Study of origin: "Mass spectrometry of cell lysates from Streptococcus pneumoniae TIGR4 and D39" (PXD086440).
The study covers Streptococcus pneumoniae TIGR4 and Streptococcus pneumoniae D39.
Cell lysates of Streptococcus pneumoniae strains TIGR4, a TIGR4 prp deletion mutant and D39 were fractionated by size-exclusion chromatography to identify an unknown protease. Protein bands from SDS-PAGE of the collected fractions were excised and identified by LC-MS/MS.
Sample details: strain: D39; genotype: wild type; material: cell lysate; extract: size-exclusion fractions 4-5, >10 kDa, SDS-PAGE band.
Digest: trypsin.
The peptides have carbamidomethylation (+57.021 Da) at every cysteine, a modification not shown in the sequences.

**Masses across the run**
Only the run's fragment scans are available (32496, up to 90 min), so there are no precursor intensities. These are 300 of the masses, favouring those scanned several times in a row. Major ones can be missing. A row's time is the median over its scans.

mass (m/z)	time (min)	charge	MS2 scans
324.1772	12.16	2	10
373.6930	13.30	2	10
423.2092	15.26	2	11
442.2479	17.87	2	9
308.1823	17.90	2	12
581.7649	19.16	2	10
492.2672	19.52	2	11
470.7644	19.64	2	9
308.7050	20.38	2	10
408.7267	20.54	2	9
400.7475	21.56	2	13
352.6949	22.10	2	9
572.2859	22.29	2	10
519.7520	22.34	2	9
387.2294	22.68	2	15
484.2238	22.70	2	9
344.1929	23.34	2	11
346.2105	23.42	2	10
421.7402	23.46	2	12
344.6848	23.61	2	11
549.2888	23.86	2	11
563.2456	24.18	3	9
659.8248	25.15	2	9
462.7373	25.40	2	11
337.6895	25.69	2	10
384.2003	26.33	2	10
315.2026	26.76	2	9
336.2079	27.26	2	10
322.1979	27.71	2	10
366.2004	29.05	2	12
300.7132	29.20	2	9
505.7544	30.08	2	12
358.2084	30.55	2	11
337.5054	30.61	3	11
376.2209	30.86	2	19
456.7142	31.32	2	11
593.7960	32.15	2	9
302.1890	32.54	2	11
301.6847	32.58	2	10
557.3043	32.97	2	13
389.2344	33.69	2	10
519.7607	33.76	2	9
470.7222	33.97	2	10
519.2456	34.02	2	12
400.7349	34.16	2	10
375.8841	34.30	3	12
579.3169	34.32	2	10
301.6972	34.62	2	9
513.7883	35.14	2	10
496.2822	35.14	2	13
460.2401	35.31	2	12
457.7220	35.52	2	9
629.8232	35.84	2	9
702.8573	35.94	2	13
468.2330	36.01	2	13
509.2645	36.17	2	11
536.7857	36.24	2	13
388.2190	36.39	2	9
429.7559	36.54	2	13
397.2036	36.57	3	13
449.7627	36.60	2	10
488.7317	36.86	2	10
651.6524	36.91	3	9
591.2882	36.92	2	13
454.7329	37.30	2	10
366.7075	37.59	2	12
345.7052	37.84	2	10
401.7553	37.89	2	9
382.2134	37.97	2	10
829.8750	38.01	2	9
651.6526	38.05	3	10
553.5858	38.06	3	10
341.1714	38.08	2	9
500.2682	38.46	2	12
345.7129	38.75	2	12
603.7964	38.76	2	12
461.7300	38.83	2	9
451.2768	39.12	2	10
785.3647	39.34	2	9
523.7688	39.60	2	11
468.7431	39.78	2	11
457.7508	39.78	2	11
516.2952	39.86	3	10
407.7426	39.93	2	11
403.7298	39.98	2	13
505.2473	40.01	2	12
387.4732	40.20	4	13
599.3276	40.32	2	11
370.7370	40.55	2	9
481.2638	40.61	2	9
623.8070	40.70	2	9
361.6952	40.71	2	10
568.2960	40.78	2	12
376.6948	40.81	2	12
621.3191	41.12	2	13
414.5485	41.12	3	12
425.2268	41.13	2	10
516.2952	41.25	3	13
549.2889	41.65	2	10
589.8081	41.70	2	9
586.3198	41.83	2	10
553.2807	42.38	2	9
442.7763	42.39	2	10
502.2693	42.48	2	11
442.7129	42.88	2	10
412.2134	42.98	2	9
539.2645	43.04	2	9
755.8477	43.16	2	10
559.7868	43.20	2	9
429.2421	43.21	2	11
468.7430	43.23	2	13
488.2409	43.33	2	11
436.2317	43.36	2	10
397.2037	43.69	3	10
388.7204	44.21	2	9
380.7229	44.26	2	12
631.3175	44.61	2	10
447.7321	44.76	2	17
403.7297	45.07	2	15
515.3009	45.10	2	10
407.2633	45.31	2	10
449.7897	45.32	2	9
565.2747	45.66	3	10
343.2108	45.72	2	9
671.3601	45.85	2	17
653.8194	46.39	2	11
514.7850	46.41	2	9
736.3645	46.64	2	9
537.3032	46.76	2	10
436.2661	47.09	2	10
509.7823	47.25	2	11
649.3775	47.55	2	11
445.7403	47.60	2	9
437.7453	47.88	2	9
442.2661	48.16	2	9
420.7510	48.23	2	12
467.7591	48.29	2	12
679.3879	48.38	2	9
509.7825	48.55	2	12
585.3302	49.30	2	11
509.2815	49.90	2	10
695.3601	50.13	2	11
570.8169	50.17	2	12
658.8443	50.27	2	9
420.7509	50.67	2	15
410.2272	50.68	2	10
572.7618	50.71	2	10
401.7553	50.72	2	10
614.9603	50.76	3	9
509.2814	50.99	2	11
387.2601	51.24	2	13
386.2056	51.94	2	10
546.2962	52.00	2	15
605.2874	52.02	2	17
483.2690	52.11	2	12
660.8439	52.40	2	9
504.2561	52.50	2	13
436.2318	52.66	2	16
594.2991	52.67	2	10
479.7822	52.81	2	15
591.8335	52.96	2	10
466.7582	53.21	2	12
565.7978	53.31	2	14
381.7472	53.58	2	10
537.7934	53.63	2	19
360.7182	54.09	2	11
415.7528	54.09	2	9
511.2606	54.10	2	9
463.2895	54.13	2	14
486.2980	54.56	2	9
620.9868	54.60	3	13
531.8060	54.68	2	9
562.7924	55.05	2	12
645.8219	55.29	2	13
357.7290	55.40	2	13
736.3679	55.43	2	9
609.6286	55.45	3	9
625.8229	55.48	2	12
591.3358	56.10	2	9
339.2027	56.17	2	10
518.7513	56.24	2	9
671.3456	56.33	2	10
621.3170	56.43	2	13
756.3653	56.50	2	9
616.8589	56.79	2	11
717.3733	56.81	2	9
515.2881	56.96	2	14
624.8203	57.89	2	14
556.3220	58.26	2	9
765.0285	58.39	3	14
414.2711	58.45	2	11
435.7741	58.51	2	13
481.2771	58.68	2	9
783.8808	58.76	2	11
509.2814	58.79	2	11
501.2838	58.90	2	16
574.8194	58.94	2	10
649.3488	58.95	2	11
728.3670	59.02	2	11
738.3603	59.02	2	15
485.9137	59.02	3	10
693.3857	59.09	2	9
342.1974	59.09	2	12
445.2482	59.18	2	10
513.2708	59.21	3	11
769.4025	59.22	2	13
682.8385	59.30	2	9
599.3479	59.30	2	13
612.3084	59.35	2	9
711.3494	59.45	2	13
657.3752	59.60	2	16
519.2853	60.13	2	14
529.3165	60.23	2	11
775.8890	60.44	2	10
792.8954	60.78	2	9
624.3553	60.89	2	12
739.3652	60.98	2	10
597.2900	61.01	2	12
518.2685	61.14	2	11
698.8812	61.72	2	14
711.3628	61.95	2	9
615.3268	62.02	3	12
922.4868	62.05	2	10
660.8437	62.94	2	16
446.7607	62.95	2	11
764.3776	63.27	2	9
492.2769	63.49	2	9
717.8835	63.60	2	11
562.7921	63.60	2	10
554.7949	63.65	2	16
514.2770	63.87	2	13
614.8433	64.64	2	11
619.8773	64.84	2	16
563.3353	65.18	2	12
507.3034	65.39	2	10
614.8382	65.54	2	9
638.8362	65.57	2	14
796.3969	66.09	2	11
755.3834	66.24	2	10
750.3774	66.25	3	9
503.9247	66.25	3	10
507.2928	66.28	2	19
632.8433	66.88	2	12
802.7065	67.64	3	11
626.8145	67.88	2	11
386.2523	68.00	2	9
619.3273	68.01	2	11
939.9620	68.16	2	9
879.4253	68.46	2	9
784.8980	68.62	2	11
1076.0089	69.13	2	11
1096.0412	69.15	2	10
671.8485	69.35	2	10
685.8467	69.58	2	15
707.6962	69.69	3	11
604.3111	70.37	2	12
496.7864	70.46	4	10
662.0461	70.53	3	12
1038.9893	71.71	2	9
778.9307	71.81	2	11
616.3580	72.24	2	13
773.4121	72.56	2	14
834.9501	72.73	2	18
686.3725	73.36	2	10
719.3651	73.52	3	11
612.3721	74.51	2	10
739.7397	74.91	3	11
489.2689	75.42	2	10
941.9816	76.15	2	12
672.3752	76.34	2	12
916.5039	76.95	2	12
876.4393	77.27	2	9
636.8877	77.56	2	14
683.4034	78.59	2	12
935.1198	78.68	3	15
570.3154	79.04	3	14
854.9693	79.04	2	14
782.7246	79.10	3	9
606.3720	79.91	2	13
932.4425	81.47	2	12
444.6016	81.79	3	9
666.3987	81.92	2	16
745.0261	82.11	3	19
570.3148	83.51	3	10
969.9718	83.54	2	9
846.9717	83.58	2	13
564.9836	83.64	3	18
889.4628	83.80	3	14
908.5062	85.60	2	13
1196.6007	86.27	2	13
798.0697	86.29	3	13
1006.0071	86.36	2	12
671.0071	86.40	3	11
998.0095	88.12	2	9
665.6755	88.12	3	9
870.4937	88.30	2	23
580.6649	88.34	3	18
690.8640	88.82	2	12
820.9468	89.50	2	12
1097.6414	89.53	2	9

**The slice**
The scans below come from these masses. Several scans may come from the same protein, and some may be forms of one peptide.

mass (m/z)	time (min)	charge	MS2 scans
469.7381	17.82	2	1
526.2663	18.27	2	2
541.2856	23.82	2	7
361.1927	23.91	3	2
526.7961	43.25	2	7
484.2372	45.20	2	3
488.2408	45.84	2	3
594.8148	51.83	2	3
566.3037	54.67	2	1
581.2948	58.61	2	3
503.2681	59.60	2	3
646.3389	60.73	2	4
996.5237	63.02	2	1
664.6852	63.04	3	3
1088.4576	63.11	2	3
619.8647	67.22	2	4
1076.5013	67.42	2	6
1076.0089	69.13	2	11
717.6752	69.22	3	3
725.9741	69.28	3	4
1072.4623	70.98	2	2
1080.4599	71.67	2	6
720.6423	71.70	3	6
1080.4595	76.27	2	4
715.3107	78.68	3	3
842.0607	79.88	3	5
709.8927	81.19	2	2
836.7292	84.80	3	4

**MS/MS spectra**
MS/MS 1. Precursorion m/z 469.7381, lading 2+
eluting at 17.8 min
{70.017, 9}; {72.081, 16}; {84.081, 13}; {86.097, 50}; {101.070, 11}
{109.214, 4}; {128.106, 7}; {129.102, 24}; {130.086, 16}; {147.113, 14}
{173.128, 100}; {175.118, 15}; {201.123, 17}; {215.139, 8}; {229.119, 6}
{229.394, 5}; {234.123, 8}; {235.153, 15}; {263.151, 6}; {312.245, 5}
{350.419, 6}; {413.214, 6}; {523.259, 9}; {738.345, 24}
Matches:
- TVSQSFNR (prob. 0.40)
- something unlisted (prob. 0.60)
From: Cof family protein (SPD_1794, A0A0H2ZP04), if the peptide is right
Assignments: 72.081 = immonium V, 101.070 = immonium Q, 173.128 = a2+, 175.118 = y1+, 201.123 = b2+, 523.259 = y4+, 738.345 = y6+

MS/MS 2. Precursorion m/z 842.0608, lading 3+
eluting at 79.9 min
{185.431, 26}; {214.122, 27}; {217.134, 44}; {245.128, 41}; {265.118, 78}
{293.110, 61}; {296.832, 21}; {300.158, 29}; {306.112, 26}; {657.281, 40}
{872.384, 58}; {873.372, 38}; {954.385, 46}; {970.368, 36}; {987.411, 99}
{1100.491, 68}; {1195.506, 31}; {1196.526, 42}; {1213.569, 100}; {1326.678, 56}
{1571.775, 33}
Matches:
- YETM[Oxidation]GLENPFILIDTNHDNSGK (prob. 0.90)
From: Phospho-2-dehydro-3-deoxyheptonate aldolase (SPD_1510, A0A0H2ZNQ6)
Assignments: 217.134 = PF-CO internal, 245.128 = PF internal, 265.118 = a2+, 293.110 = b2+, 306.112 = TM[Oxidation]G internal, 872.384 = y8+, 954.385 = b8+, 987.411 = y9+, 1100.491 = y10+, 1213.569 = y11+

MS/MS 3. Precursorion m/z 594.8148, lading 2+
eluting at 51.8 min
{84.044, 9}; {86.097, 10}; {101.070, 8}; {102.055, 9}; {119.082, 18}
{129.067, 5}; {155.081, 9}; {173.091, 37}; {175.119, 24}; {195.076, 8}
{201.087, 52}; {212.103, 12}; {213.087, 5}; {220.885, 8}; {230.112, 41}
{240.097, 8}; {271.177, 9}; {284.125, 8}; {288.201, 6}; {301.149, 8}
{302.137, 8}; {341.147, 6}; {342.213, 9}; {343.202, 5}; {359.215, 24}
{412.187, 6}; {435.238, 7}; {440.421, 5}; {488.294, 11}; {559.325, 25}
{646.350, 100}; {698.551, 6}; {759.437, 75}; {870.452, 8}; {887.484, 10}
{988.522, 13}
Matches:
- AETQLSAEALR (prob. 0.99)
From: Phospho-2-dehydro-3-deoxyheptonate aldolase (SPD_1510, A0A0H2ZNQ6)
Assignments: 84.044 = immonium E-H2O, 86.097 = immonium L/I, 101.070 = immonium Q, 102.055 = immonium E, 173.091 = a2+, 175.119 = y1+, 201.087 = b2+, 212.103 = TQ-H2O internal, 230.112 = TQ internal, 271.177 = y2-NH3+, 284.125 = b3-H2O+, 288.201 = y2+, 302.137 = b3+, 342.213 = y3-NH3+, 412.187 = b4-H2O+, 435.238 = y8-H2O++, 559.325 = y5+, 646.350 = y6+, 759.437 = y7+, 870.452 = y8-NH3+, 887.484 = y8+

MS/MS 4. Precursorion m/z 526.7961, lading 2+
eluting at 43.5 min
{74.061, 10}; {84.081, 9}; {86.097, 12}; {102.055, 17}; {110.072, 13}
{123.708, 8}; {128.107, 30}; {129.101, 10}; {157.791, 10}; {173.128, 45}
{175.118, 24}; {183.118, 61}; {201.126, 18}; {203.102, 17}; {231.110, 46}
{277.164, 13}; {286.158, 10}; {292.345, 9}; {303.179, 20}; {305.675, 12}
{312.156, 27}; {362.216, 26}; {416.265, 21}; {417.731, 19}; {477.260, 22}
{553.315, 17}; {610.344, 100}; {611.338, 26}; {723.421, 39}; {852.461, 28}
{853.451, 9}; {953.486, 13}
Matches:
- VTELGHIQR (prob. 0.99)
From: ATP-dependent 6-phosphofructokinase (pfkA, Q04L24)
Assignments: 74.061 = immonium T, 86.097 = immonium L/I, 102.055 = immonium E, 110.072 = immonium H, 173.128 = a2+, 175.118 = y1+, 201.126 = b2+, 277.164 = y4++, 303.179 = y2+, 305.675 = y5++, 312.156 = b3-H2O+, 362.216 = y6++, 416.265 = y3+, 417.731 = y7-H2O++, 477.260 = y8++, 553.315 = y4+, 610.344 = y5+, 723.421 = y6+, 852.461 = y7+

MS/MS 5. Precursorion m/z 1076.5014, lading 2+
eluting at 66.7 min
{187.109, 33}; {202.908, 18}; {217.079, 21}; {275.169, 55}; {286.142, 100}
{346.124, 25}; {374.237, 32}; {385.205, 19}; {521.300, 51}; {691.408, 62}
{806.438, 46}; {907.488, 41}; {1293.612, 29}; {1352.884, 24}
Matches:
- GLDVTDEEGDDVTN[Deamidated]GIFVGAK (prob. 0.90)
From: Non-heme iron-containing ferritin (SPD_1402, A0A0H2ZMB7)
Assignments: 217.079 = TD internal, 275.169 = y3+, 286.142 = b3+, 346.124 = TDE internal, 374.237 = y4+, 385.205 = b4+, 521.300 = y5+, 691.408 = y7+, 806.438 = y8+, 907.488 = y9+, 1293.612 = y13+

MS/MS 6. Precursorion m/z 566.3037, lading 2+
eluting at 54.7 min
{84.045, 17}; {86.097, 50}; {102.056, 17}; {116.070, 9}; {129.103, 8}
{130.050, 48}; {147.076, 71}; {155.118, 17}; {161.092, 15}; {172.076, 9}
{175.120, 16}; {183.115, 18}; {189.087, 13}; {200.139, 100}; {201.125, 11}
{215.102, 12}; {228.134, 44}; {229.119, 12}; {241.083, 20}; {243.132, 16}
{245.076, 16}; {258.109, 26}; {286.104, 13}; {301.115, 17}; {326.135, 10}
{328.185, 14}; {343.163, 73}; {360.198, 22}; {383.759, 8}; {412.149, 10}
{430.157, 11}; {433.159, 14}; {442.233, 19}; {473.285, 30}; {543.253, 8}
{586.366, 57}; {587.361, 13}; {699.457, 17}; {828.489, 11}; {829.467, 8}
Matches:
- TSDEILLANR (prob. 0.50)
- TSDELLLANR (prob. 0.50)
From: Pyrroline-5-carboxylate reductase (proC, A0A0H2ZNT1)
Assignments for the leading candidate: 84.045 = immonium E-H2O, 86.097 = immonium L/I, 102.056 = immonium E, 161.092 = a2+, 175.120 = y1+, 189.087 = b2+, 286.104 = b3-H2O+, 360.198 = y3+, 433.159 = b4+, 473.285 = y4+, 586.366 = y5+, 699.457 = y6+, 828.489 = y7+

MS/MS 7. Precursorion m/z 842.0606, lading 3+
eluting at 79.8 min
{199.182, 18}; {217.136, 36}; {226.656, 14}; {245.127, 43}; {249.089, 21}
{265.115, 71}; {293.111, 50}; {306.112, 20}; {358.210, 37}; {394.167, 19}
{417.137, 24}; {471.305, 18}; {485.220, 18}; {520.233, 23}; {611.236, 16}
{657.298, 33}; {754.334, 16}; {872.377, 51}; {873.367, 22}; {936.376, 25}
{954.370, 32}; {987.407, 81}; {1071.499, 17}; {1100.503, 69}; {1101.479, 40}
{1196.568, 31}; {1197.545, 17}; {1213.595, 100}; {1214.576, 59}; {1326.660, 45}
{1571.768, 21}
Same precursor as scan 2 and at about the same time. The peaks in common include that scan's b2+, b8+, y8+, y9+, y10+ and y11+.
Matches:
- YETM[Oxidation]GLENPFILIDTNHDNSGK (prob. 0.90)
From: Phospho-2-dehydro-3-deoxyheptonate aldolase (SPD_1510, A0A0H2ZNQ6)
Assignments: 245.127 = PF internal, 249.089 = TM[Oxidation] internal, 265.115 = a2+, 293.111 = b2+, 306.112 = TM[Oxidation]G internal, 358.210 = PFI internal, 394.167 = b3+, 520.233 = y5+, 657.298 = y6+, 872.377 = y8+, 936.376 = b8-H2O+, 954.370 = b8+, 987.407 = y9+, 1100.503 = y10+, 1196.568 = y11-NH3+, 1213.595 = y11+, 1326.660 = y12+

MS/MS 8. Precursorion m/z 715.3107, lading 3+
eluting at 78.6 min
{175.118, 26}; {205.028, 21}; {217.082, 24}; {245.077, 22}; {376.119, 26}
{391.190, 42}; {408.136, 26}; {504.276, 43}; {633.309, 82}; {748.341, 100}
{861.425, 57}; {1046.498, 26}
Matches:
- MDEYMEALDGQLDEISER (prob. 0.90)
From: Non-heme iron-containing ferritin (SPD_1402, A0A0H2ZMB7)
Assignments: 175.118 = y1+, 217.082 = SE internal, 376.119 = b3+, 391.190 = y3+, 408.136 = DEY internal, 504.276 = y4+, 633.309 = y5+, 748.341 = y6+, 861.425 = y7+, 1046.498 = y9+

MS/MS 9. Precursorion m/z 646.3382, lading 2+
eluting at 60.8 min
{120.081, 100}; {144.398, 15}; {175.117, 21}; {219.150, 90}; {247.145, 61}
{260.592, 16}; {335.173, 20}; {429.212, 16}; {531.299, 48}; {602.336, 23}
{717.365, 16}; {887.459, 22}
Matches:
- FVASGIDAPVGMK (prob. 0.99)
From: Phospho-2-dehydro-3-deoxyheptonate aldolase (SPD_1510, A0A0H2ZNQ6)
Assignments: 120.081 = immonium F, 219.150 = a2+, 247.145 = b2+, 335.173 = y3+, 531.299 = y5+, 602.336 = y6+, 717.365 = y7+, 887.459 = y9+

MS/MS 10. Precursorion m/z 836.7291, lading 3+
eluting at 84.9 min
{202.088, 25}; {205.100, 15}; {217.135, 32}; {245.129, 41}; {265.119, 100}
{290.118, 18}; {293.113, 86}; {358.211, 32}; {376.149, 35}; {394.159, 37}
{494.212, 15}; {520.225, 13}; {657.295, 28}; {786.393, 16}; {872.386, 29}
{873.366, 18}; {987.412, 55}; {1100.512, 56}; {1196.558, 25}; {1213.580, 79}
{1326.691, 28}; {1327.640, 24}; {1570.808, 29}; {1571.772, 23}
Against scan 7, the neutral mass is about 15.99 Da lighter. Recurring here: that scan's b2+, b3+, y6+, y8+, y9+ and y11+.
Matches:
- YETMGLENPFILIDTNHDNSGK (prob. 0.90)
From: Phospho-2-dehydro-3-deoxyheptonate aldolase (SPD_1510, A0A0H2ZNQ6)
Assignments: 217.135 = PF-CO internal, 245.129 = PF internal, 265.119 = a2+, 290.118 = TMG internal, 293.113 = b2+, 358.211 = PFI internal, 376.149 = b3-H2O+, 394.159 = b3+, 494.212 = y9++, 657.295 = y6+, 872.386 = y8+, 987.412 = y9+, 1196.558 = y11-NH3+, 1213.580 = y11+

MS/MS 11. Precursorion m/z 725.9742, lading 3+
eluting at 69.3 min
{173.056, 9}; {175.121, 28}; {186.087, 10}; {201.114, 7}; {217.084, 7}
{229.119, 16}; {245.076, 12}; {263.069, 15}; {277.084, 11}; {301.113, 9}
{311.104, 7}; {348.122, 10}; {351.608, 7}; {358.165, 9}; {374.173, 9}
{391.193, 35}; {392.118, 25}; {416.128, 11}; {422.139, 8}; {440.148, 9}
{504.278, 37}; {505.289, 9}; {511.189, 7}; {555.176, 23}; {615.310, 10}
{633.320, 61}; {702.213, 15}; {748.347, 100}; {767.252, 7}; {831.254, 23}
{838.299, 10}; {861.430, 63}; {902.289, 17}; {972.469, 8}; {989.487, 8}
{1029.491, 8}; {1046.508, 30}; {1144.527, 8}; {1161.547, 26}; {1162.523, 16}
Compared with scan 8, the neutral mass is about 31.99 Da heavier. The peaks in common include that scan's y1+, y3+, y4+, y5+, y6+, y7+ and y9+.
Matches:
- M[Oxidation]DEYM[Oxidation]EALDGQLDEISER (prob. 0.99)
From: Non-heme iron-containing ferritin (SPD_1402, A0A0H2ZMB7)
Assignments: 173.056 = DG internal, 175.121 = y1+, 186.087 = GQ internal, 217.084 = SE internal, 229.119 = LD internal, 245.076 = DE internal, 263.069 = b2+, 277.084 = M[Oxidation]E internal, 301.113 = DGQ internal, 311.104 = YM[Oxidation] internal, 348.122 = M[Oxidation]EA internal, 391.193 = y3+, 422.139 = EYM[Oxidation]-H2O internal, 440.148 = EYM[Oxidation] internal, 504.278 = y4+, 511.189 = YM[Oxidation]EA internal, 555.176 = b4+, 615.310 = y5-H2O+, 633.320 = y5+, 702.213 = b5+, 748.347 = y6+, 767.252 = b6-CH4SO+, 831.254 = b6+, 861.430 = y7+, 902.289 = b7+, 972.469 = y8-NH3+, 989.487 = y8+, 1029.491 = y9-NH3+, 1046.508 = y9+, 1161.547 = y10+

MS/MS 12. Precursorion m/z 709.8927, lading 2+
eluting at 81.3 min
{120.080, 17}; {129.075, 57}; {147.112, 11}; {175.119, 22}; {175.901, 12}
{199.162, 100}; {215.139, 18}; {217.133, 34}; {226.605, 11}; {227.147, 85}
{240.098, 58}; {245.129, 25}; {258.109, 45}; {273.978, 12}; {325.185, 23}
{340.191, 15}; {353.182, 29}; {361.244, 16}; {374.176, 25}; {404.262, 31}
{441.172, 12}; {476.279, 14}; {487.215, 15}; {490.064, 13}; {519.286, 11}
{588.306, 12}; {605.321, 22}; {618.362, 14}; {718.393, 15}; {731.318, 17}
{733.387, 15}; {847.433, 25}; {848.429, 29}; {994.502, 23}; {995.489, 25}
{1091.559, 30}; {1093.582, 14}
Matches:
- LLTPFEIEDLTK (prob. 0.99)
From: DnaB/C C-terminal domain-containing protein (SPD_1405, A0A0H2ZNT4)
Assignments: 120.080 = immonium F, 147.112 = y1+, 361.244 = y3+, 476.279 = y4+, 605.321 = y5+, 718.393 = y6+, 847.433 = y7+, 994.502 = y8+, 1091.559 = y9+

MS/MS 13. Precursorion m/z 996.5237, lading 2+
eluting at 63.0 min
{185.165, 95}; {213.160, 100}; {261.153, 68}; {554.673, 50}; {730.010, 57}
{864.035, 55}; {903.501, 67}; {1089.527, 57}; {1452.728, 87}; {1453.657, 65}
Matches:
- IVVNNPHEADIELSSLNK (prob. 0.60)
- something unlisted (prob. 0.40)
From: ATP-dependent 6-phosphofructokinase (pfkA, Q04L24), if the peptide is right
Assignments: 185.165 = a2+, 213.160 = b2+, 261.153 = y2+, 903.501 = y8+, 1089.527 = b10+, 1452.728 = y13+

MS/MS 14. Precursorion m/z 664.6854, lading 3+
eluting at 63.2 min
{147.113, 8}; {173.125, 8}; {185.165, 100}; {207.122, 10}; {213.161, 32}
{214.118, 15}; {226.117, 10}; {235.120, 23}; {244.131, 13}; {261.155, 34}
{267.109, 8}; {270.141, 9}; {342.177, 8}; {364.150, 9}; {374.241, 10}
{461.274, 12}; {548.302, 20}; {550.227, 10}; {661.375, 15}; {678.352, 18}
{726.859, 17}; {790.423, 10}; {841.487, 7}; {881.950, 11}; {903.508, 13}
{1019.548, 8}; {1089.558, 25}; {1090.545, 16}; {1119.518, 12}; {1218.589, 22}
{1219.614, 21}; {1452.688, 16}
Matches:
- IVVNNPHEADIELSSLNK (prob. 0.99)
From: ATP-dependent 6-phosphofructokinase (pfkA, Q04L24)
Assignments: 147.113 = y1+, 185.165 = a2+, 207.122 = PH-CO internal, 213.161 = b2+, 214.118 = VN internal, 235.120 = PH internal, 244.131 = y2-NH3+, 261.155 = y2+, 267.109 = HE internal, 374.241 = y3+, 461.274 = y4+, 548.302 = y5+, 550.227 = PHEAD internal, 661.375 = y6+, 678.352 = y12++, 726.859 = y13++, 790.423 = y7+, 881.950 = y16-NH3++, 903.508 = y8+, 1089.558 = y10+

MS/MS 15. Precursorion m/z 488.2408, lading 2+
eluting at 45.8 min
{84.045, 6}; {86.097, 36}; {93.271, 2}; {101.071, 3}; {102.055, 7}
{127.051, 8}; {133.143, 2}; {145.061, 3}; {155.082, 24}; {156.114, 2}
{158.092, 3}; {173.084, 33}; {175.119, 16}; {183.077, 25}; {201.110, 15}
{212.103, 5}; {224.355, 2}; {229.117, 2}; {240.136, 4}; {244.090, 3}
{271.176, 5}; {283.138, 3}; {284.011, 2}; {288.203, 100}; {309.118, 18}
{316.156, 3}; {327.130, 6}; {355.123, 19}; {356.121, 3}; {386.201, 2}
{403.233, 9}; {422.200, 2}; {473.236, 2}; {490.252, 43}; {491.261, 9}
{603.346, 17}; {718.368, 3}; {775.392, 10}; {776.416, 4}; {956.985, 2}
Matches:
- EAGDISDLR (prob. 0.99)
From: ATP-dependent 6-phosphofructokinase (pfkA, Q04L24)
Assignments: 84.045 = immonium E-H2O, 86.097 = immonium L/I, 102.055 = a1+, 158.092 = y1-NH3+, 175.119 = y1+, 183.077 = b2-H2O+, 229.117 = DI internal, 244.090 = AGD internal, 271.176 = y2-NH3+, 288.203 = y2+, 355.123 = b4-H2O+, 386.201 = y3-NH3+, 403.233 = y3+, 473.236 = y4-NH3+, 603.346 = y5+, 718.368 = y6+, 775.392 = y7+

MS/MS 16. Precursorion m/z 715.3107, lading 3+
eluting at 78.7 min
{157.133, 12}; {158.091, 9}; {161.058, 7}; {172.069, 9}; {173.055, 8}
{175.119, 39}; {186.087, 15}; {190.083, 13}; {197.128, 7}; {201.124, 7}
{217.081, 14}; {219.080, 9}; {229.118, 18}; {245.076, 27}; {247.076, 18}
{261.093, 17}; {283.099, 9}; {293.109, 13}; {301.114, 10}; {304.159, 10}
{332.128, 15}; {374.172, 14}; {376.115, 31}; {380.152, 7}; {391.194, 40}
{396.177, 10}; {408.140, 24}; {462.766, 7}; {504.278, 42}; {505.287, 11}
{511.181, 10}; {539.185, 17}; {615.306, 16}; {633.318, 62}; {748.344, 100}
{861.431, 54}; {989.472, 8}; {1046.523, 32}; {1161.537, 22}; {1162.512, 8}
Same precursor as scan 8 and at about the same time. Recurring here: that scan's b3+, y1+, y3+, y4+, y5+, y6+ and y7+.
Matches:
- MDEYMEALDGQLDEISER (prob. 0.99)
From: Non-heme iron-containing ferritin (SPD_1402, A0A0H2ZMB7)
Assignments: 158.091 = y1-NH3+, 173.055 = DG internal, 175.119 = y1+, 186.087 = GQ internal, 201.124 = IS internal, 217.081 = SE internal, 219.080 = a2+, 229.118 = LD internal, 245.076 = DE internal, 247.076 = b2+, 261.093 = ME internal, 301.114 = DGQ internal, 304.159 = y2+, 332.128 = MEA internal, 374.172 = y3-NH3+, 376.115 = b3+, 391.194 = y3+, 408.140 = DEY internal, 504.278 = y4+, 539.185 = b4+, 615.306 = y5-H2O+, 633.318 = y5+, 748.344 = y6+, 861.431 = y7+, 989.472 = y8+, 1046.523 = y9+, 1161.537 = y10+

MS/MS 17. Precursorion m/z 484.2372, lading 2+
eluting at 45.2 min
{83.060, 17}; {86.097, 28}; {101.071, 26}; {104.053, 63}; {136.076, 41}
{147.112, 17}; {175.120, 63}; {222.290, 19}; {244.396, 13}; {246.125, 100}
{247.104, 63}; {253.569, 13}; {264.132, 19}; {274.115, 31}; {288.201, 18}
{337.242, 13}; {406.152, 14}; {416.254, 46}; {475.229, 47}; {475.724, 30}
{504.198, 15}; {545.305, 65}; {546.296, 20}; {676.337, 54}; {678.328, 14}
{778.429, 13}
Matches:
- QYMEQIR (prob. 0.99)
From: Phospho-2-dehydro-3-deoxyheptonate aldolase (SPD_1510, A0A0H2ZNQ6)
Assignments: 86.097 = immonium L/I, 101.071 = a1+, 104.053 = immonium M, 136.076 = immonium Y, 175.120 = y1+, 264.132 = a2+, 274.115 = b2-H2O+, 288.201 = y2+, 416.254 = y3+, 475.229 = p-H2O++, 475.724 = p-NH3++, 545.305 = y4+, 676.337 = y5+

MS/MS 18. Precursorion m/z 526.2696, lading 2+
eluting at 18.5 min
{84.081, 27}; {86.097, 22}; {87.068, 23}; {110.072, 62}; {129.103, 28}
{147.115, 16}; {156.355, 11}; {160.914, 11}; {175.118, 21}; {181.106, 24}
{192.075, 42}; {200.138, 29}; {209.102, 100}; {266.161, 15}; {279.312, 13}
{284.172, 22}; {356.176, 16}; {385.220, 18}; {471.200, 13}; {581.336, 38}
Matches:
- AHFDPVTHK (prob. 0.99)
From: Cof family protein (SPD_1794, A0A0H2ZP04)
Assignments: 84.081 = immonium K-NH3, 110.072 = immonium H, 129.103 = y1-H2O+, 147.115 = y1+, 181.106 = a2+, 209.102 = b2+, 266.161 = y2-H2O+, 284.172 = y2+, 356.176 = b3+, 385.220 = y3+, 471.200 = b4+, 581.336 = y5+

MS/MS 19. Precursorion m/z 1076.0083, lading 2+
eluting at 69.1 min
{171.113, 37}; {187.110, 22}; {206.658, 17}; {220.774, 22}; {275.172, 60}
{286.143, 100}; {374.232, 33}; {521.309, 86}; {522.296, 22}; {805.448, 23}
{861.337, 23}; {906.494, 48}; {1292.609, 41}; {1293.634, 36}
Against scan 5, this peptide measures about 0.99 Da lighter. Shared peaks include that scan's b3+, y3+ and y5+. Shifted by that mass: that scan's y8+ to 805.448, y9+ to 906.494.
Matches:
- GLDVTDEEGDDVTNGIFVGAK (prob. 0.90)
From: Non-heme iron-containing ferritin (SPD_1402, A0A0H2ZMB7)
Assignments: 171.113 = b2+, 275.172 = y3+, 286.143 = b3+, 521.309 = y5+, 805.448 = y8+, 906.494 = y9+

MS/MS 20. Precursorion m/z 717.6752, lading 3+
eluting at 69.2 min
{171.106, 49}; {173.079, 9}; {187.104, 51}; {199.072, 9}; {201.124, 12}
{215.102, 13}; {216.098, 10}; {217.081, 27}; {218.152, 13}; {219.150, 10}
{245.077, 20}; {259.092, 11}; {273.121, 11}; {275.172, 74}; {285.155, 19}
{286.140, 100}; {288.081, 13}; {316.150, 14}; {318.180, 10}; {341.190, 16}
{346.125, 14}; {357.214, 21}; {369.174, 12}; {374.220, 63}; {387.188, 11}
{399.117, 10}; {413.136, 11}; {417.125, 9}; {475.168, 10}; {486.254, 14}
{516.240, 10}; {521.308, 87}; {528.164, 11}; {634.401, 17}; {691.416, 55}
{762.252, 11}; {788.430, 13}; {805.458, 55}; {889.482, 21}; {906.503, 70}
The same neutral mass as scan 19, at another charge and at about the same time. The peaks in common include that scan's b3+, y3+, y5+, y8+ and y9+.
Matches:
- GLDVTDEEGDDVTNGIFVGAK (prob. 0.90)
From: Non-heme iron-containing ferritin (SPD_1402, A0A0H2ZMB7)
Assignments: 199.072 = TD-H2O internal, 201.124 = y2-NH3+, 215.102 = DV internal, 216.098 = TN internal, 217.081 = TD internal, 218.152 = y2+, 245.077 = DE internal, 259.092 = EE internal, 273.121 = TNG internal, 275.172 = y3+, 285.155 = NGI internal, 286.140 = b3+, 288.081 = GDD internal, 316.150 = DVT internal, 318.180 = GIF internal, 346.125 = TDE internal, 357.214 = y4-NH3+, 417.125 = EGDD internal, 475.168 = TDEE internal, 486.254 = b5+, 521.308 = y5+, 634.401 = y6+, 691.416 = y7+, 788.430 = y8-NH3+, 805.458 = y8+, 889.482 = y9-NH3+, 906.503 = y9+

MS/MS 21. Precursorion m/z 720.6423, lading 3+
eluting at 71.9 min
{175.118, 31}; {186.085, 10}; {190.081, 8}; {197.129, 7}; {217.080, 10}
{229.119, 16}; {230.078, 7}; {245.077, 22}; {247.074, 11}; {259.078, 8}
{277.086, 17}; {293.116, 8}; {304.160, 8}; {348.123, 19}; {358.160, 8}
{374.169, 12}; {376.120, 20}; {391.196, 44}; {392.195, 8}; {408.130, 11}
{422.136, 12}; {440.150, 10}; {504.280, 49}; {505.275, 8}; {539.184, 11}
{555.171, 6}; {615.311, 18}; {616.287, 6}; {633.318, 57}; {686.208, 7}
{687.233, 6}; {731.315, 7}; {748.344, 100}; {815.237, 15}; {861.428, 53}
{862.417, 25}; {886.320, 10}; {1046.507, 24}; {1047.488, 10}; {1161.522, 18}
Compared with scan 11, this peptide measures about 16.00 Da lighter. Recurring here: scan 11's y1+, y3+, y4+, y5+, y6+, y7+, y9+ and y10+. Moved by the same mass: scan 11's b2+ to 247.074, b4+ to 539.184, b5+ to 686.208.
Matches:
- MDEYM[Oxidation]EALDGQLDEISER (prob. 0.98)
From: Non-heme iron-containing ferritin (SPD_1402, A0A0H2ZMB7)
Assignments: 175.118 = y1+, 186.085 = GQ internal, 217.080 = SE internal, 229.119 = LD internal, 245.077 = DE internal, 247.074 = b2+, 277.086 = M[Oxidation]E internal, 304.160 = y2+, 348.123 = a3+, 358.160 = LDE internal, 374.169 = y3-NH3+, 376.120 = b3+, 391.196 = y3+, 422.136 = EYM[Oxidation]-H2O internal, 440.150 = EYM[Oxidation] internal, 504.280 = y4+, 539.184 = b4+, 555.171 = DEYM[Oxidation] internal, 615.311 = y5-H2O+, 616.287 = y5-NH3+, 633.318 = y5+, 686.208 = b5+, 731.315 = y6-NH3+, 748.344 = y6+, 861.428 = y7+, 1046.507 = y9+, 1161.522 = y10+

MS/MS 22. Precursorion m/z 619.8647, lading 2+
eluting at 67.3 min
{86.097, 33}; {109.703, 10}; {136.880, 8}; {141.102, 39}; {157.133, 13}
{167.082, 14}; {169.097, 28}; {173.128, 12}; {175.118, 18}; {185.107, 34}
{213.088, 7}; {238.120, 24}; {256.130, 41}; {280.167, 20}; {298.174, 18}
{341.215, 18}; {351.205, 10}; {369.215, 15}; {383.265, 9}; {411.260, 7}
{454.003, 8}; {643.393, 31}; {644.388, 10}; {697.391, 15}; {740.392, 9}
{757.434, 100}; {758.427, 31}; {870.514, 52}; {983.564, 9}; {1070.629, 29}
Matches:
- APSLINGLQAVR (prob. 0.99)
From: Phospho-2-dehydro-3-deoxyheptonate aldolase (SPD_1510, A0A0H2ZNQ6)
Assignments: 86.097 = immonium L/I, 141.102 = a2+, 169.097 = b2+, 175.118 = y1+, 238.120 = b3-H2O+, 256.130 = b3+, 280.167 = PSL-H2O internal, 298.174 = PSL internal, 351.205 = b4-H2O+, 369.215 = b4+, 411.260 = PSLI internal, 643.393 = y6+, 740.392 = y7-NH3+, 757.434 = y7+, 870.514 = y8+, 1070.629 = y10+

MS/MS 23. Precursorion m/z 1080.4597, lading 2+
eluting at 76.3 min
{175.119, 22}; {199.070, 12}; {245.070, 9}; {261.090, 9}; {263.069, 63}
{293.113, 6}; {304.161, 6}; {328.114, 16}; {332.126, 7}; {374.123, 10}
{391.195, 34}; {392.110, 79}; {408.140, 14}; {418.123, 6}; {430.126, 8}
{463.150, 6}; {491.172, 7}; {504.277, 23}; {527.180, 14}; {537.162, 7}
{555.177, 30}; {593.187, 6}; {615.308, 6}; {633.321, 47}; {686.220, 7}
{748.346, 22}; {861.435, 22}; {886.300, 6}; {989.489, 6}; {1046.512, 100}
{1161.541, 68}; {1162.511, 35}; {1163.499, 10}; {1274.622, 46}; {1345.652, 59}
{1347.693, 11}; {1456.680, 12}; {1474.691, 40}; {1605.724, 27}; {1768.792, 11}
The same neutral mass as scan 21, in a different charge state, but 4 min later. A modification may sit on another residue here, which would move the fragments between the two sites. The peaks in common include that scan's y2+, y3+, y4+, y5+, y6+, y7+, y9+ and y10+.
Matches:
- M[Oxidation]DEYMEALDGQLDEISER (prob. 0.99)
From: Non-heme iron-containing ferritin (SPD_1402, A0A0H2ZMB7)
Assignments: 175.119 = y1+, 199.070 = b2-CH4SO+, 261.090 = ME internal, 263.069 = b2+, 293.113 = EY internal, 304.161 = y2+, 328.114 = b3-CH4SO+, 332.126 = MEA internal, 391.195 = y3+, 392.110 = b3+, 408.140 = DEY internal, 504.277 = y4+, 527.180 = a4+, 537.162 = b4-H2O+, 555.177 = b4+, 615.308 = y5-H2O+, 633.321 = y5+, 686.220 = b5+, 748.346 = y6+, 861.435 = y7+, 886.300 = b7+, 989.489 = y8+, 1046.512 = y9+, 1161.541 = y10+, 1274.622 = y11+, 1345.652 = y12+, 1456.680 = y13-H2O+, 1474.691 = y13+, 1605.724 = y14+, 1768.792 = y15+

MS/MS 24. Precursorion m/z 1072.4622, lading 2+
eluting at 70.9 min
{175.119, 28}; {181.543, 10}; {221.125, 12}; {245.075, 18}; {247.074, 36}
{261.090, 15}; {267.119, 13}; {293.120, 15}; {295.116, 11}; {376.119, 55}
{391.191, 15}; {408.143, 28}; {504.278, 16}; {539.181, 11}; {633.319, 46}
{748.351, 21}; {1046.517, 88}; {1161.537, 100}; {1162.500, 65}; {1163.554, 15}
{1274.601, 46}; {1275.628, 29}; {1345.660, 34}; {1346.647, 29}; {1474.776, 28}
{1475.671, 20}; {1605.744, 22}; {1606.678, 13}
Same neutral mass as scan 8, at another charge, but 8 min earlier. Shared peaks include that scan's b3+, y1+, y3+, y4+, y5+, y6+ and y9+.
Matches:
- MDEYMEALDGQLDEISER (prob. 0.99)
From: Non-heme iron-containing ferritin (SPD_1402, A0A0H2ZMB7)
Assignments: 175.119 = y1+, 245.075 = DE internal, 247.074 = b2+, 261.090 = ME internal, 376.119 = b3+, 391.191 = y3+, 408.143 = DEY internal, 504.278 = y4+, 539.181 = b4+, 633.319 = y5+, 748.351 = y6+, 1046.517 = y9+, 1161.537 = y10+, 1345.660 = y12+, 1605.744 = y14+

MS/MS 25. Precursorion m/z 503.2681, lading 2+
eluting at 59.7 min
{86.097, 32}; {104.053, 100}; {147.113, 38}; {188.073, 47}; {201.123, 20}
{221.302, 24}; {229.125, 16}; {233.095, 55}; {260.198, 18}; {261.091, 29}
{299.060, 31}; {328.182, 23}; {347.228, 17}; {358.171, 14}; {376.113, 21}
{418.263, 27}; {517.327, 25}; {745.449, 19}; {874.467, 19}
Matches:
- MEDIVASIK (prob. 0.99)
From: ATP-dependent 6-phosphofructokinase (pfkA, Q04L24)
Assignments: 86.097 = immonium L/I, 104.053 = immonium M, 147.113 = y1+, 201.123 = y4-NH3++, 233.095 = a2+, 260.198 = y2+, 261.091 = b2+, 347.228 = y3+, 376.113 = b3+, 418.263 = y4+, 517.327 = y5+, 745.449 = y7+

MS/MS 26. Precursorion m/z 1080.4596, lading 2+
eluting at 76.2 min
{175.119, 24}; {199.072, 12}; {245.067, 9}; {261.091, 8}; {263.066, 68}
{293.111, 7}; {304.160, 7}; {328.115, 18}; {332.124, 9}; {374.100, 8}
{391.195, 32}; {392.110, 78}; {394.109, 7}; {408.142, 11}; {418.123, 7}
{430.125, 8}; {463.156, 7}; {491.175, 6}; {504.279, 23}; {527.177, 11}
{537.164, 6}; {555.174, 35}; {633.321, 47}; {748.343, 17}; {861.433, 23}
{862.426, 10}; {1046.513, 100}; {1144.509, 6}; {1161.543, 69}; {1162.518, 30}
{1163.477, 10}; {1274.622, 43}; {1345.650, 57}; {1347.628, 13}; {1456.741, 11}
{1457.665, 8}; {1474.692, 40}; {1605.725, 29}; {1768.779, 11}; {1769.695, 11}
The same precursor as scan 23 and at about the same time. Shared peaks include that scan's y7+, y9+, y10+, y11+, y12+, y13+, y14+ and y15+.
Matches:
- M[Oxidation]DEYMEALDGQLDEISER (prob. 0.99)
From: Non-heme iron-containing ferritin (SPD_1402, A0A0H2ZMB7)
Assignments: 175.119 = y1+, 199.072 = b2-CH4SO+, 261.091 = ME internal, 263.066 = b2+, 293.111 = EY internal, 304.160 = y2+, 328.115 = b3-CH4SO+, 332.124 = MEA internal, 374.100 = b3-H2O+, 391.195 = y3+, 392.110 = b3+, 491.175 = b4-CH4SO+, 504.279 = y4+, 527.177 = a4+, 537.164 = b4-H2O+, 555.174 = b4+, 633.321 = y5+, 748.343 = y6+, 861.433 = y7+, 1046.513 = y9+, 1144.509 = y10-NH3+, 1161.543 = y10+, 1274.622 = y11+, 1345.650 = y12+, 1457.665 = y13-NH3+, 1474.692 = y13+, 1605.725 = y14+, 1768.779 = y15+, 1769.695 = b15+

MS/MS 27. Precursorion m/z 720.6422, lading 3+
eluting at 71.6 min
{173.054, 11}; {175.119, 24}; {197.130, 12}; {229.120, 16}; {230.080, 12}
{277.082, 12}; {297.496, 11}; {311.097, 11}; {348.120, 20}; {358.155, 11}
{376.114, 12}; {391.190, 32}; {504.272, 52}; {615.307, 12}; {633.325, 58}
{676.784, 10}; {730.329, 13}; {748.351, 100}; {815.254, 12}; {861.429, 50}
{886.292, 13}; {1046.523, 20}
The same neutral mass as scan 23, in a different charge state, but 5 min earlier. A modification may sit on another residue here, which would move the fragments between the two sites. Shared peaks include scan 23's b7+, y1+, y3+, y4+, y5+, y6+, y7+ and y9+.
Matches:
- MDEYM[Oxidation]EALDGQLDEISER (prob. 0.75)
- M[Oxidation]DEYMEALDGQLDEISER (prob. 0.25)
From: Non-heme iron-containing ferritin (SPD_1402, A0A0H2ZMB7)
Assignments for the leading candidate: 173.054 = DG internal, 175.119 = y1+, 229.120 = LD internal, 348.120 = a3+, 376.114 = b3+, 391.190 = y3+, 504.272 = y4+, 615.307 = y5-H2O+, 633.325 = y5+, 730.329 = y6-H2O+, 748.351 = y6+, 815.254 = b6+, 861.429 = y7+, 886.292 = b7+, 1046.523 = y9+

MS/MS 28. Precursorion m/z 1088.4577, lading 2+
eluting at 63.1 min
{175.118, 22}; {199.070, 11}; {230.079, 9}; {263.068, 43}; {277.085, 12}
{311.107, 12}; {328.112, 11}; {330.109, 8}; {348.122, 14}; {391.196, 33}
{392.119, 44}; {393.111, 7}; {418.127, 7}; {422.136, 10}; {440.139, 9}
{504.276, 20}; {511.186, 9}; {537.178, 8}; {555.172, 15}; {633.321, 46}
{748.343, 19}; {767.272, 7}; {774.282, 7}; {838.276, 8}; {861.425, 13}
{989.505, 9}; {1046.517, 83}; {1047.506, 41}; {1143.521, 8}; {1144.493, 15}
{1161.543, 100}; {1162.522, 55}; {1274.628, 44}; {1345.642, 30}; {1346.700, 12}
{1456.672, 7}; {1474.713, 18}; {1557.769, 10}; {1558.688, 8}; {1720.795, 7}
The same neutral mass as scan 11, in a different charge state, but 6 min earlier. Shared peaks include that scan's y3+, y4+, y5+, y6+, y7+, y8+, y9+ and y10+.
Matches:
- M[Oxidation]DEYM[Oxidation]EALDGQLDEISER (prob. 0.99)
From: Non-heme iron-containing ferritin (SPD_1402, A0A0H2ZMB7)
Assignments: 175.118 = y1+, 199.070 = b2-CH4SO+, 263.068 = b2+, 277.085 = M[Oxidation]E internal, 311.107 = YM[Oxidation] internal, 328.112 = b3-CH4SO+, 348.122 = M[Oxidation]EA internal, 391.196 = y3+, 392.119 = b3+, 504.276 = y4+, 511.186 = YM[Oxidation]EA internal, 555.172 = b4+, 633.321 = y5+, 748.343 = y6+, 861.425 = y7+, 989.505 = y8+, 1046.517 = y9+, 1143.521 = y10-H2O+, 1144.493 = y10-NH3+, 1161.543 = y10+, 1274.628 = y11+, 1345.642 = y12+, 1456.672 = y13-H2O+, 1474.713 = y13+, 1720.795 = y15-CH4SO+

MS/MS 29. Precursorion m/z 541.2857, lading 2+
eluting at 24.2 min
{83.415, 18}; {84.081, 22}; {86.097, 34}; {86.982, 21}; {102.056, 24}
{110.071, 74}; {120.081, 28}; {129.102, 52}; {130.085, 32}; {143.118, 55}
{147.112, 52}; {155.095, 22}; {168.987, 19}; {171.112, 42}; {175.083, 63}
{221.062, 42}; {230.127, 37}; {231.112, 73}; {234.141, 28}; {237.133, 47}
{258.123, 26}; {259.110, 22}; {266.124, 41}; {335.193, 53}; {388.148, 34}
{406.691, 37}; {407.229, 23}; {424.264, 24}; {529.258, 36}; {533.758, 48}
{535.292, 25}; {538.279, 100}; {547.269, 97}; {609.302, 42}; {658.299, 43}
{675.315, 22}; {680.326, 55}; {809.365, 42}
Matches:
- GLVHQPDTSK (prob. 0.99)
From: Phospho-2-dehydro-3-deoxyheptonate aldolase (SPD_1510, A0A0H2ZNQ6)
Assignments: 84.081 = immonium K-NH3, 86.097 = immonium L/I, 110.071 = immonium H, 129.102 = y1-H2O+, 130.085 = y1-NH3+, 143.118 = a2+, 147.112 = y1+, 171.112 = b2+, 234.141 = y2+, 335.193 = y3+, 406.691 = y7++, 529.258 = y5-H2O+, 535.292 = b5+, 547.269 = y5+, 658.299 = y6-NH3+, 675.315 = y6+

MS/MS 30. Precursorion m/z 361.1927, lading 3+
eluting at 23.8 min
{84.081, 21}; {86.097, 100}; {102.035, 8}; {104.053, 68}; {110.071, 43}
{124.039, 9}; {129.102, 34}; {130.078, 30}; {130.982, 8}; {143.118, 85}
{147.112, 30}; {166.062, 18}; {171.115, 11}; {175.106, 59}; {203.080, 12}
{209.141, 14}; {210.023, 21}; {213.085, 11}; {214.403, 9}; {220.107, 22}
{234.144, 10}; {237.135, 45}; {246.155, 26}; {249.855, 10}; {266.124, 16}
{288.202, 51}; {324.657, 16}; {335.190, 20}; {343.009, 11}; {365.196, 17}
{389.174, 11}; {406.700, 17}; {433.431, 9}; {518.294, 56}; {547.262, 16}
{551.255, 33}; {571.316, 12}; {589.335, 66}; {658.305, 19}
The same neutral mass as scan 29, at another charge and at about the same time. Shared peaks include scan 29's b2+, y1+, y2+, y3+, y5+ and y7++.
Matches:
- GLVHQPDTSK (prob. 0.99)
From: Phospho-2-dehydro-3-deoxyheptonate aldolase (SPD_1510, A0A0H2ZNQ6)
Assignments: 84.081 = immonium K-NH3, 86.097 = immonium L/I, 110.071 = immonium H, 129.102 = y1-H2O+, 143.118 = a2+, 147.112 = y1+, 171.115 = b2+, 234.144 = y2+, 335.190 = y3+, 406.700 = y7++, 547.262 = y5+, 658.305 = y6-NH3+

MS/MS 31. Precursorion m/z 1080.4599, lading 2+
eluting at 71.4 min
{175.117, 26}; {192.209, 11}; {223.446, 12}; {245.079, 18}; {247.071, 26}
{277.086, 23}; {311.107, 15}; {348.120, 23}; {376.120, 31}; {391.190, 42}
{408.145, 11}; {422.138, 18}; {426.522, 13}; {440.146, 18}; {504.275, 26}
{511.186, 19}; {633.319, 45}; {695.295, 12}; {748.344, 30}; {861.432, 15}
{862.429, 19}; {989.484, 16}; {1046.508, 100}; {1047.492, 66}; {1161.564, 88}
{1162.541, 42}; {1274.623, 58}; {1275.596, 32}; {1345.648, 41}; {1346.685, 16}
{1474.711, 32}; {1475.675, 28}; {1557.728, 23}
Same neutral mass as scan 21, at another charge. Recurring here: that scan's b3+, y1+, y3+, y4+, y5+, y6+, y7+ and y9+.
Matches:
- MDEYM[Oxidation]EALDGQLDEISER (prob. 0.99)
From: Non-heme iron-containing ferritin (SPD_1402, A0A0H2ZMB7)
Assignments: 175.117 = y1+, 247.071 = b2+, 277.086 = M[Oxidation]E internal, 311.107 = YM[Oxidation] internal, 348.120 = a3+, 376.120 = b3+, 391.190 = y3+, 422.138 = EYM[Oxidation]-H2O internal, 440.146 = EYM[Oxidation] internal, 504.275 = y4+, 511.186 = YM[Oxidation]EA internal, 633.319 = y5+, 748.344 = y6+, 861.432 = y7+, 989.484 = y8+, 1046.508 = y9+, 1274.623 = y11+, 1345.648 = y12+, 1474.711 = y13+, 1557.728 = y14-CH4SO+

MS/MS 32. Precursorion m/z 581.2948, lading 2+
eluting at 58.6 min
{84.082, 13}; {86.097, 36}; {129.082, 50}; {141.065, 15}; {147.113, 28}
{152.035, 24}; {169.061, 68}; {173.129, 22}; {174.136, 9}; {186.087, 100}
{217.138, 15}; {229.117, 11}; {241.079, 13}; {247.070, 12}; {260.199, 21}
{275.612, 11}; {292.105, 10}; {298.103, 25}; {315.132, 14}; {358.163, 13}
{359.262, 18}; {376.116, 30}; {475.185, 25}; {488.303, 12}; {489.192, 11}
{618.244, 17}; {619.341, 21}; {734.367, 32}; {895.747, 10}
Matches:
- GQEIDMEVIK (prob. 0.99)
From: Phospho-2-dehydro-3-deoxyheptonate aldolase (SPD_1510, A0A0H2ZNQ6)
Assignments: 86.097 = immonium L/I, 147.113 = y1+, 169.061 = b2-NH3+, 186.087 = b2+, 229.117 = ID internal, 260.199 = y2+, 298.103 = b3-NH3+, 315.132 = b3+, 359.262 = y3+, 376.116 = DME internal, 475.185 = DMEV internal, 488.303 = y4+, 619.341 = y5+, 734.367 = y6+

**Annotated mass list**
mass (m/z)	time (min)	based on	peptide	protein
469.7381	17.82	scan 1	TVSQSFNR (only a guess)	Cof family protein (A0A0H2ZP04), if the peptide is right
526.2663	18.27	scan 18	AHFDPVTHK	Cof family protein (A0A0H2ZP04)
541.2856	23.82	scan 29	GLVHQPDTSK	Phospho-2-dehydro-3-deoxyheptonate aldolase (A0A0H2ZNQ6)
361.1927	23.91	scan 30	GLVHQPDTSK	Phospho-2-dehydro-3-deoxyheptonate aldolase (A0A0H2ZNQ6)
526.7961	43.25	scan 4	VTELGHIQR	pfkA
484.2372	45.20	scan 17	QYMEQIR	Phospho-2-dehydro-3-deoxyheptonate aldolase (A0A0H2ZNQ6)
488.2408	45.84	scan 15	EAGDISDLR	pfkA
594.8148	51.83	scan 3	AETQLSAEALR	Phospho-2-dehydro-3-deoxyheptonate aldolase (A0A0H2ZNQ6)
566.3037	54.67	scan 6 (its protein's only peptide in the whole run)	TSDEILLANR (I or L uncertain)	proC (rests on one peptide)
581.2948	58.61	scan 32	GQEIDMEVIK	Phospho-2-dehydro-3-deoxyheptonate aldolase (A0A0H2ZNQ6)
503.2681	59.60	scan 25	MEDIVASIK	pfkA
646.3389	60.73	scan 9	FVASGIDAPVGMK	Phospho-2-dehydro-3-deoxyheptonate aldolase (A0A0H2ZNQ6)
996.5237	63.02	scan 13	IVVNNPHEADIELSSLNK (uncertain)	pfkA, if the peptide is right
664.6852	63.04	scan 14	IVVNNPHEADIELSSLNK	pfkA
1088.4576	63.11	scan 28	M[Oxidation]DEYM[Oxidation]EALDGQLDEISER	Non-heme iron-containing ferritin (A0A0H2ZMB7)
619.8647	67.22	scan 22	APSLINGLQAVR	Phospho-2-dehydro-3-deoxyheptonate aldolase (A0A0H2ZNQ6)
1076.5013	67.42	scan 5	GLDVTDEEGDDVTN[Deamidated]GIFVGAK	Non-heme iron-containing ferritin (A0A0H2ZMB7)
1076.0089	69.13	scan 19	GLDVTDEEGDDVTNGIFVGAK	Non-heme iron-containing ferritin (A0A0H2ZMB7)
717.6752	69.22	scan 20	GLDVTDEEGDDVTNGIFVGAK	Non-heme iron-containing ferritin (A0A0H2ZMB7)
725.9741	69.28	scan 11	M[Oxidation]DEYM[Oxidation]EALDGQLDEISER	Non-heme iron-containing ferritin (A0A0H2ZMB7)
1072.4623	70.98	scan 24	MDEYMEALDGQLDEISER	Non-heme iron-containing ferritin (A0A0H2ZMB7)
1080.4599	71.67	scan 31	MDEYM[Oxidation]EALDGQLDEISER	Non-heme iron-containing ferritin (A0A0H2ZMB7)
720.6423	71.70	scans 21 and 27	MDEYM[Oxidation]EALDGQLDEISER	Non-heme iron-containing ferritin (A0A0H2ZMB7)
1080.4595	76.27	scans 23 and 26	M[Oxidation]DEYMEALDGQLDEISER	Non-heme iron-containing ferritin (A0A0H2ZMB7)
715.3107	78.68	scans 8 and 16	MDEYMEALDGQLDEISER	Non-heme iron-containing ferritin (A0A0H2ZMB7)
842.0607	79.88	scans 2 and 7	YETM[Oxidation]GLENPFILIDTNHDNSGK	Phospho-2-dehydro-3-deoxyheptonate aldolase (A0A0H2ZNQ6)
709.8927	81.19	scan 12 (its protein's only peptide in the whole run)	LLTPFEIEDLTK	DnaB/C C-terminal domain-containing protein (A0A0H2ZNT4) (rests on one peptide)
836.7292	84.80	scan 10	YETMGLENPFILIDTNHDNSGK	Phospho-2-dehydro-3-deoxyheptonate aldolase (A0A0H2ZNQ6)

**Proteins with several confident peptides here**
- Scans 2, 3, 7, 9, 10, 17, 22, 29, 30 and 32: 7 peptides of Phospho-2-dehydro-3-deoxyheptonate aldolase (SPD_1510, A0A0H2ZNQ6). These scans cover residues 7-27, 100-121, 169-181 and 249-277 of its 343 residues.
- Scans 4, 14, 15 and 25: 4 peptides of ATP-dependent 6-phosphofructokinase (pfkA, Q04L24). These scans cover residues 198-206, 236-253 and 315-332 of its 335 residues. Scan 13 may belong here too.
- Scans 5, 8, 11, 16, 19, 20, 21, 23, 24, 26, 27, 28 and 31: 2 peptides of Non-heme iron-containing ferritin (SPD_1402, A0A0H2ZMB7). These scans cover residues 63-80 and 132-152 of its 172 residues.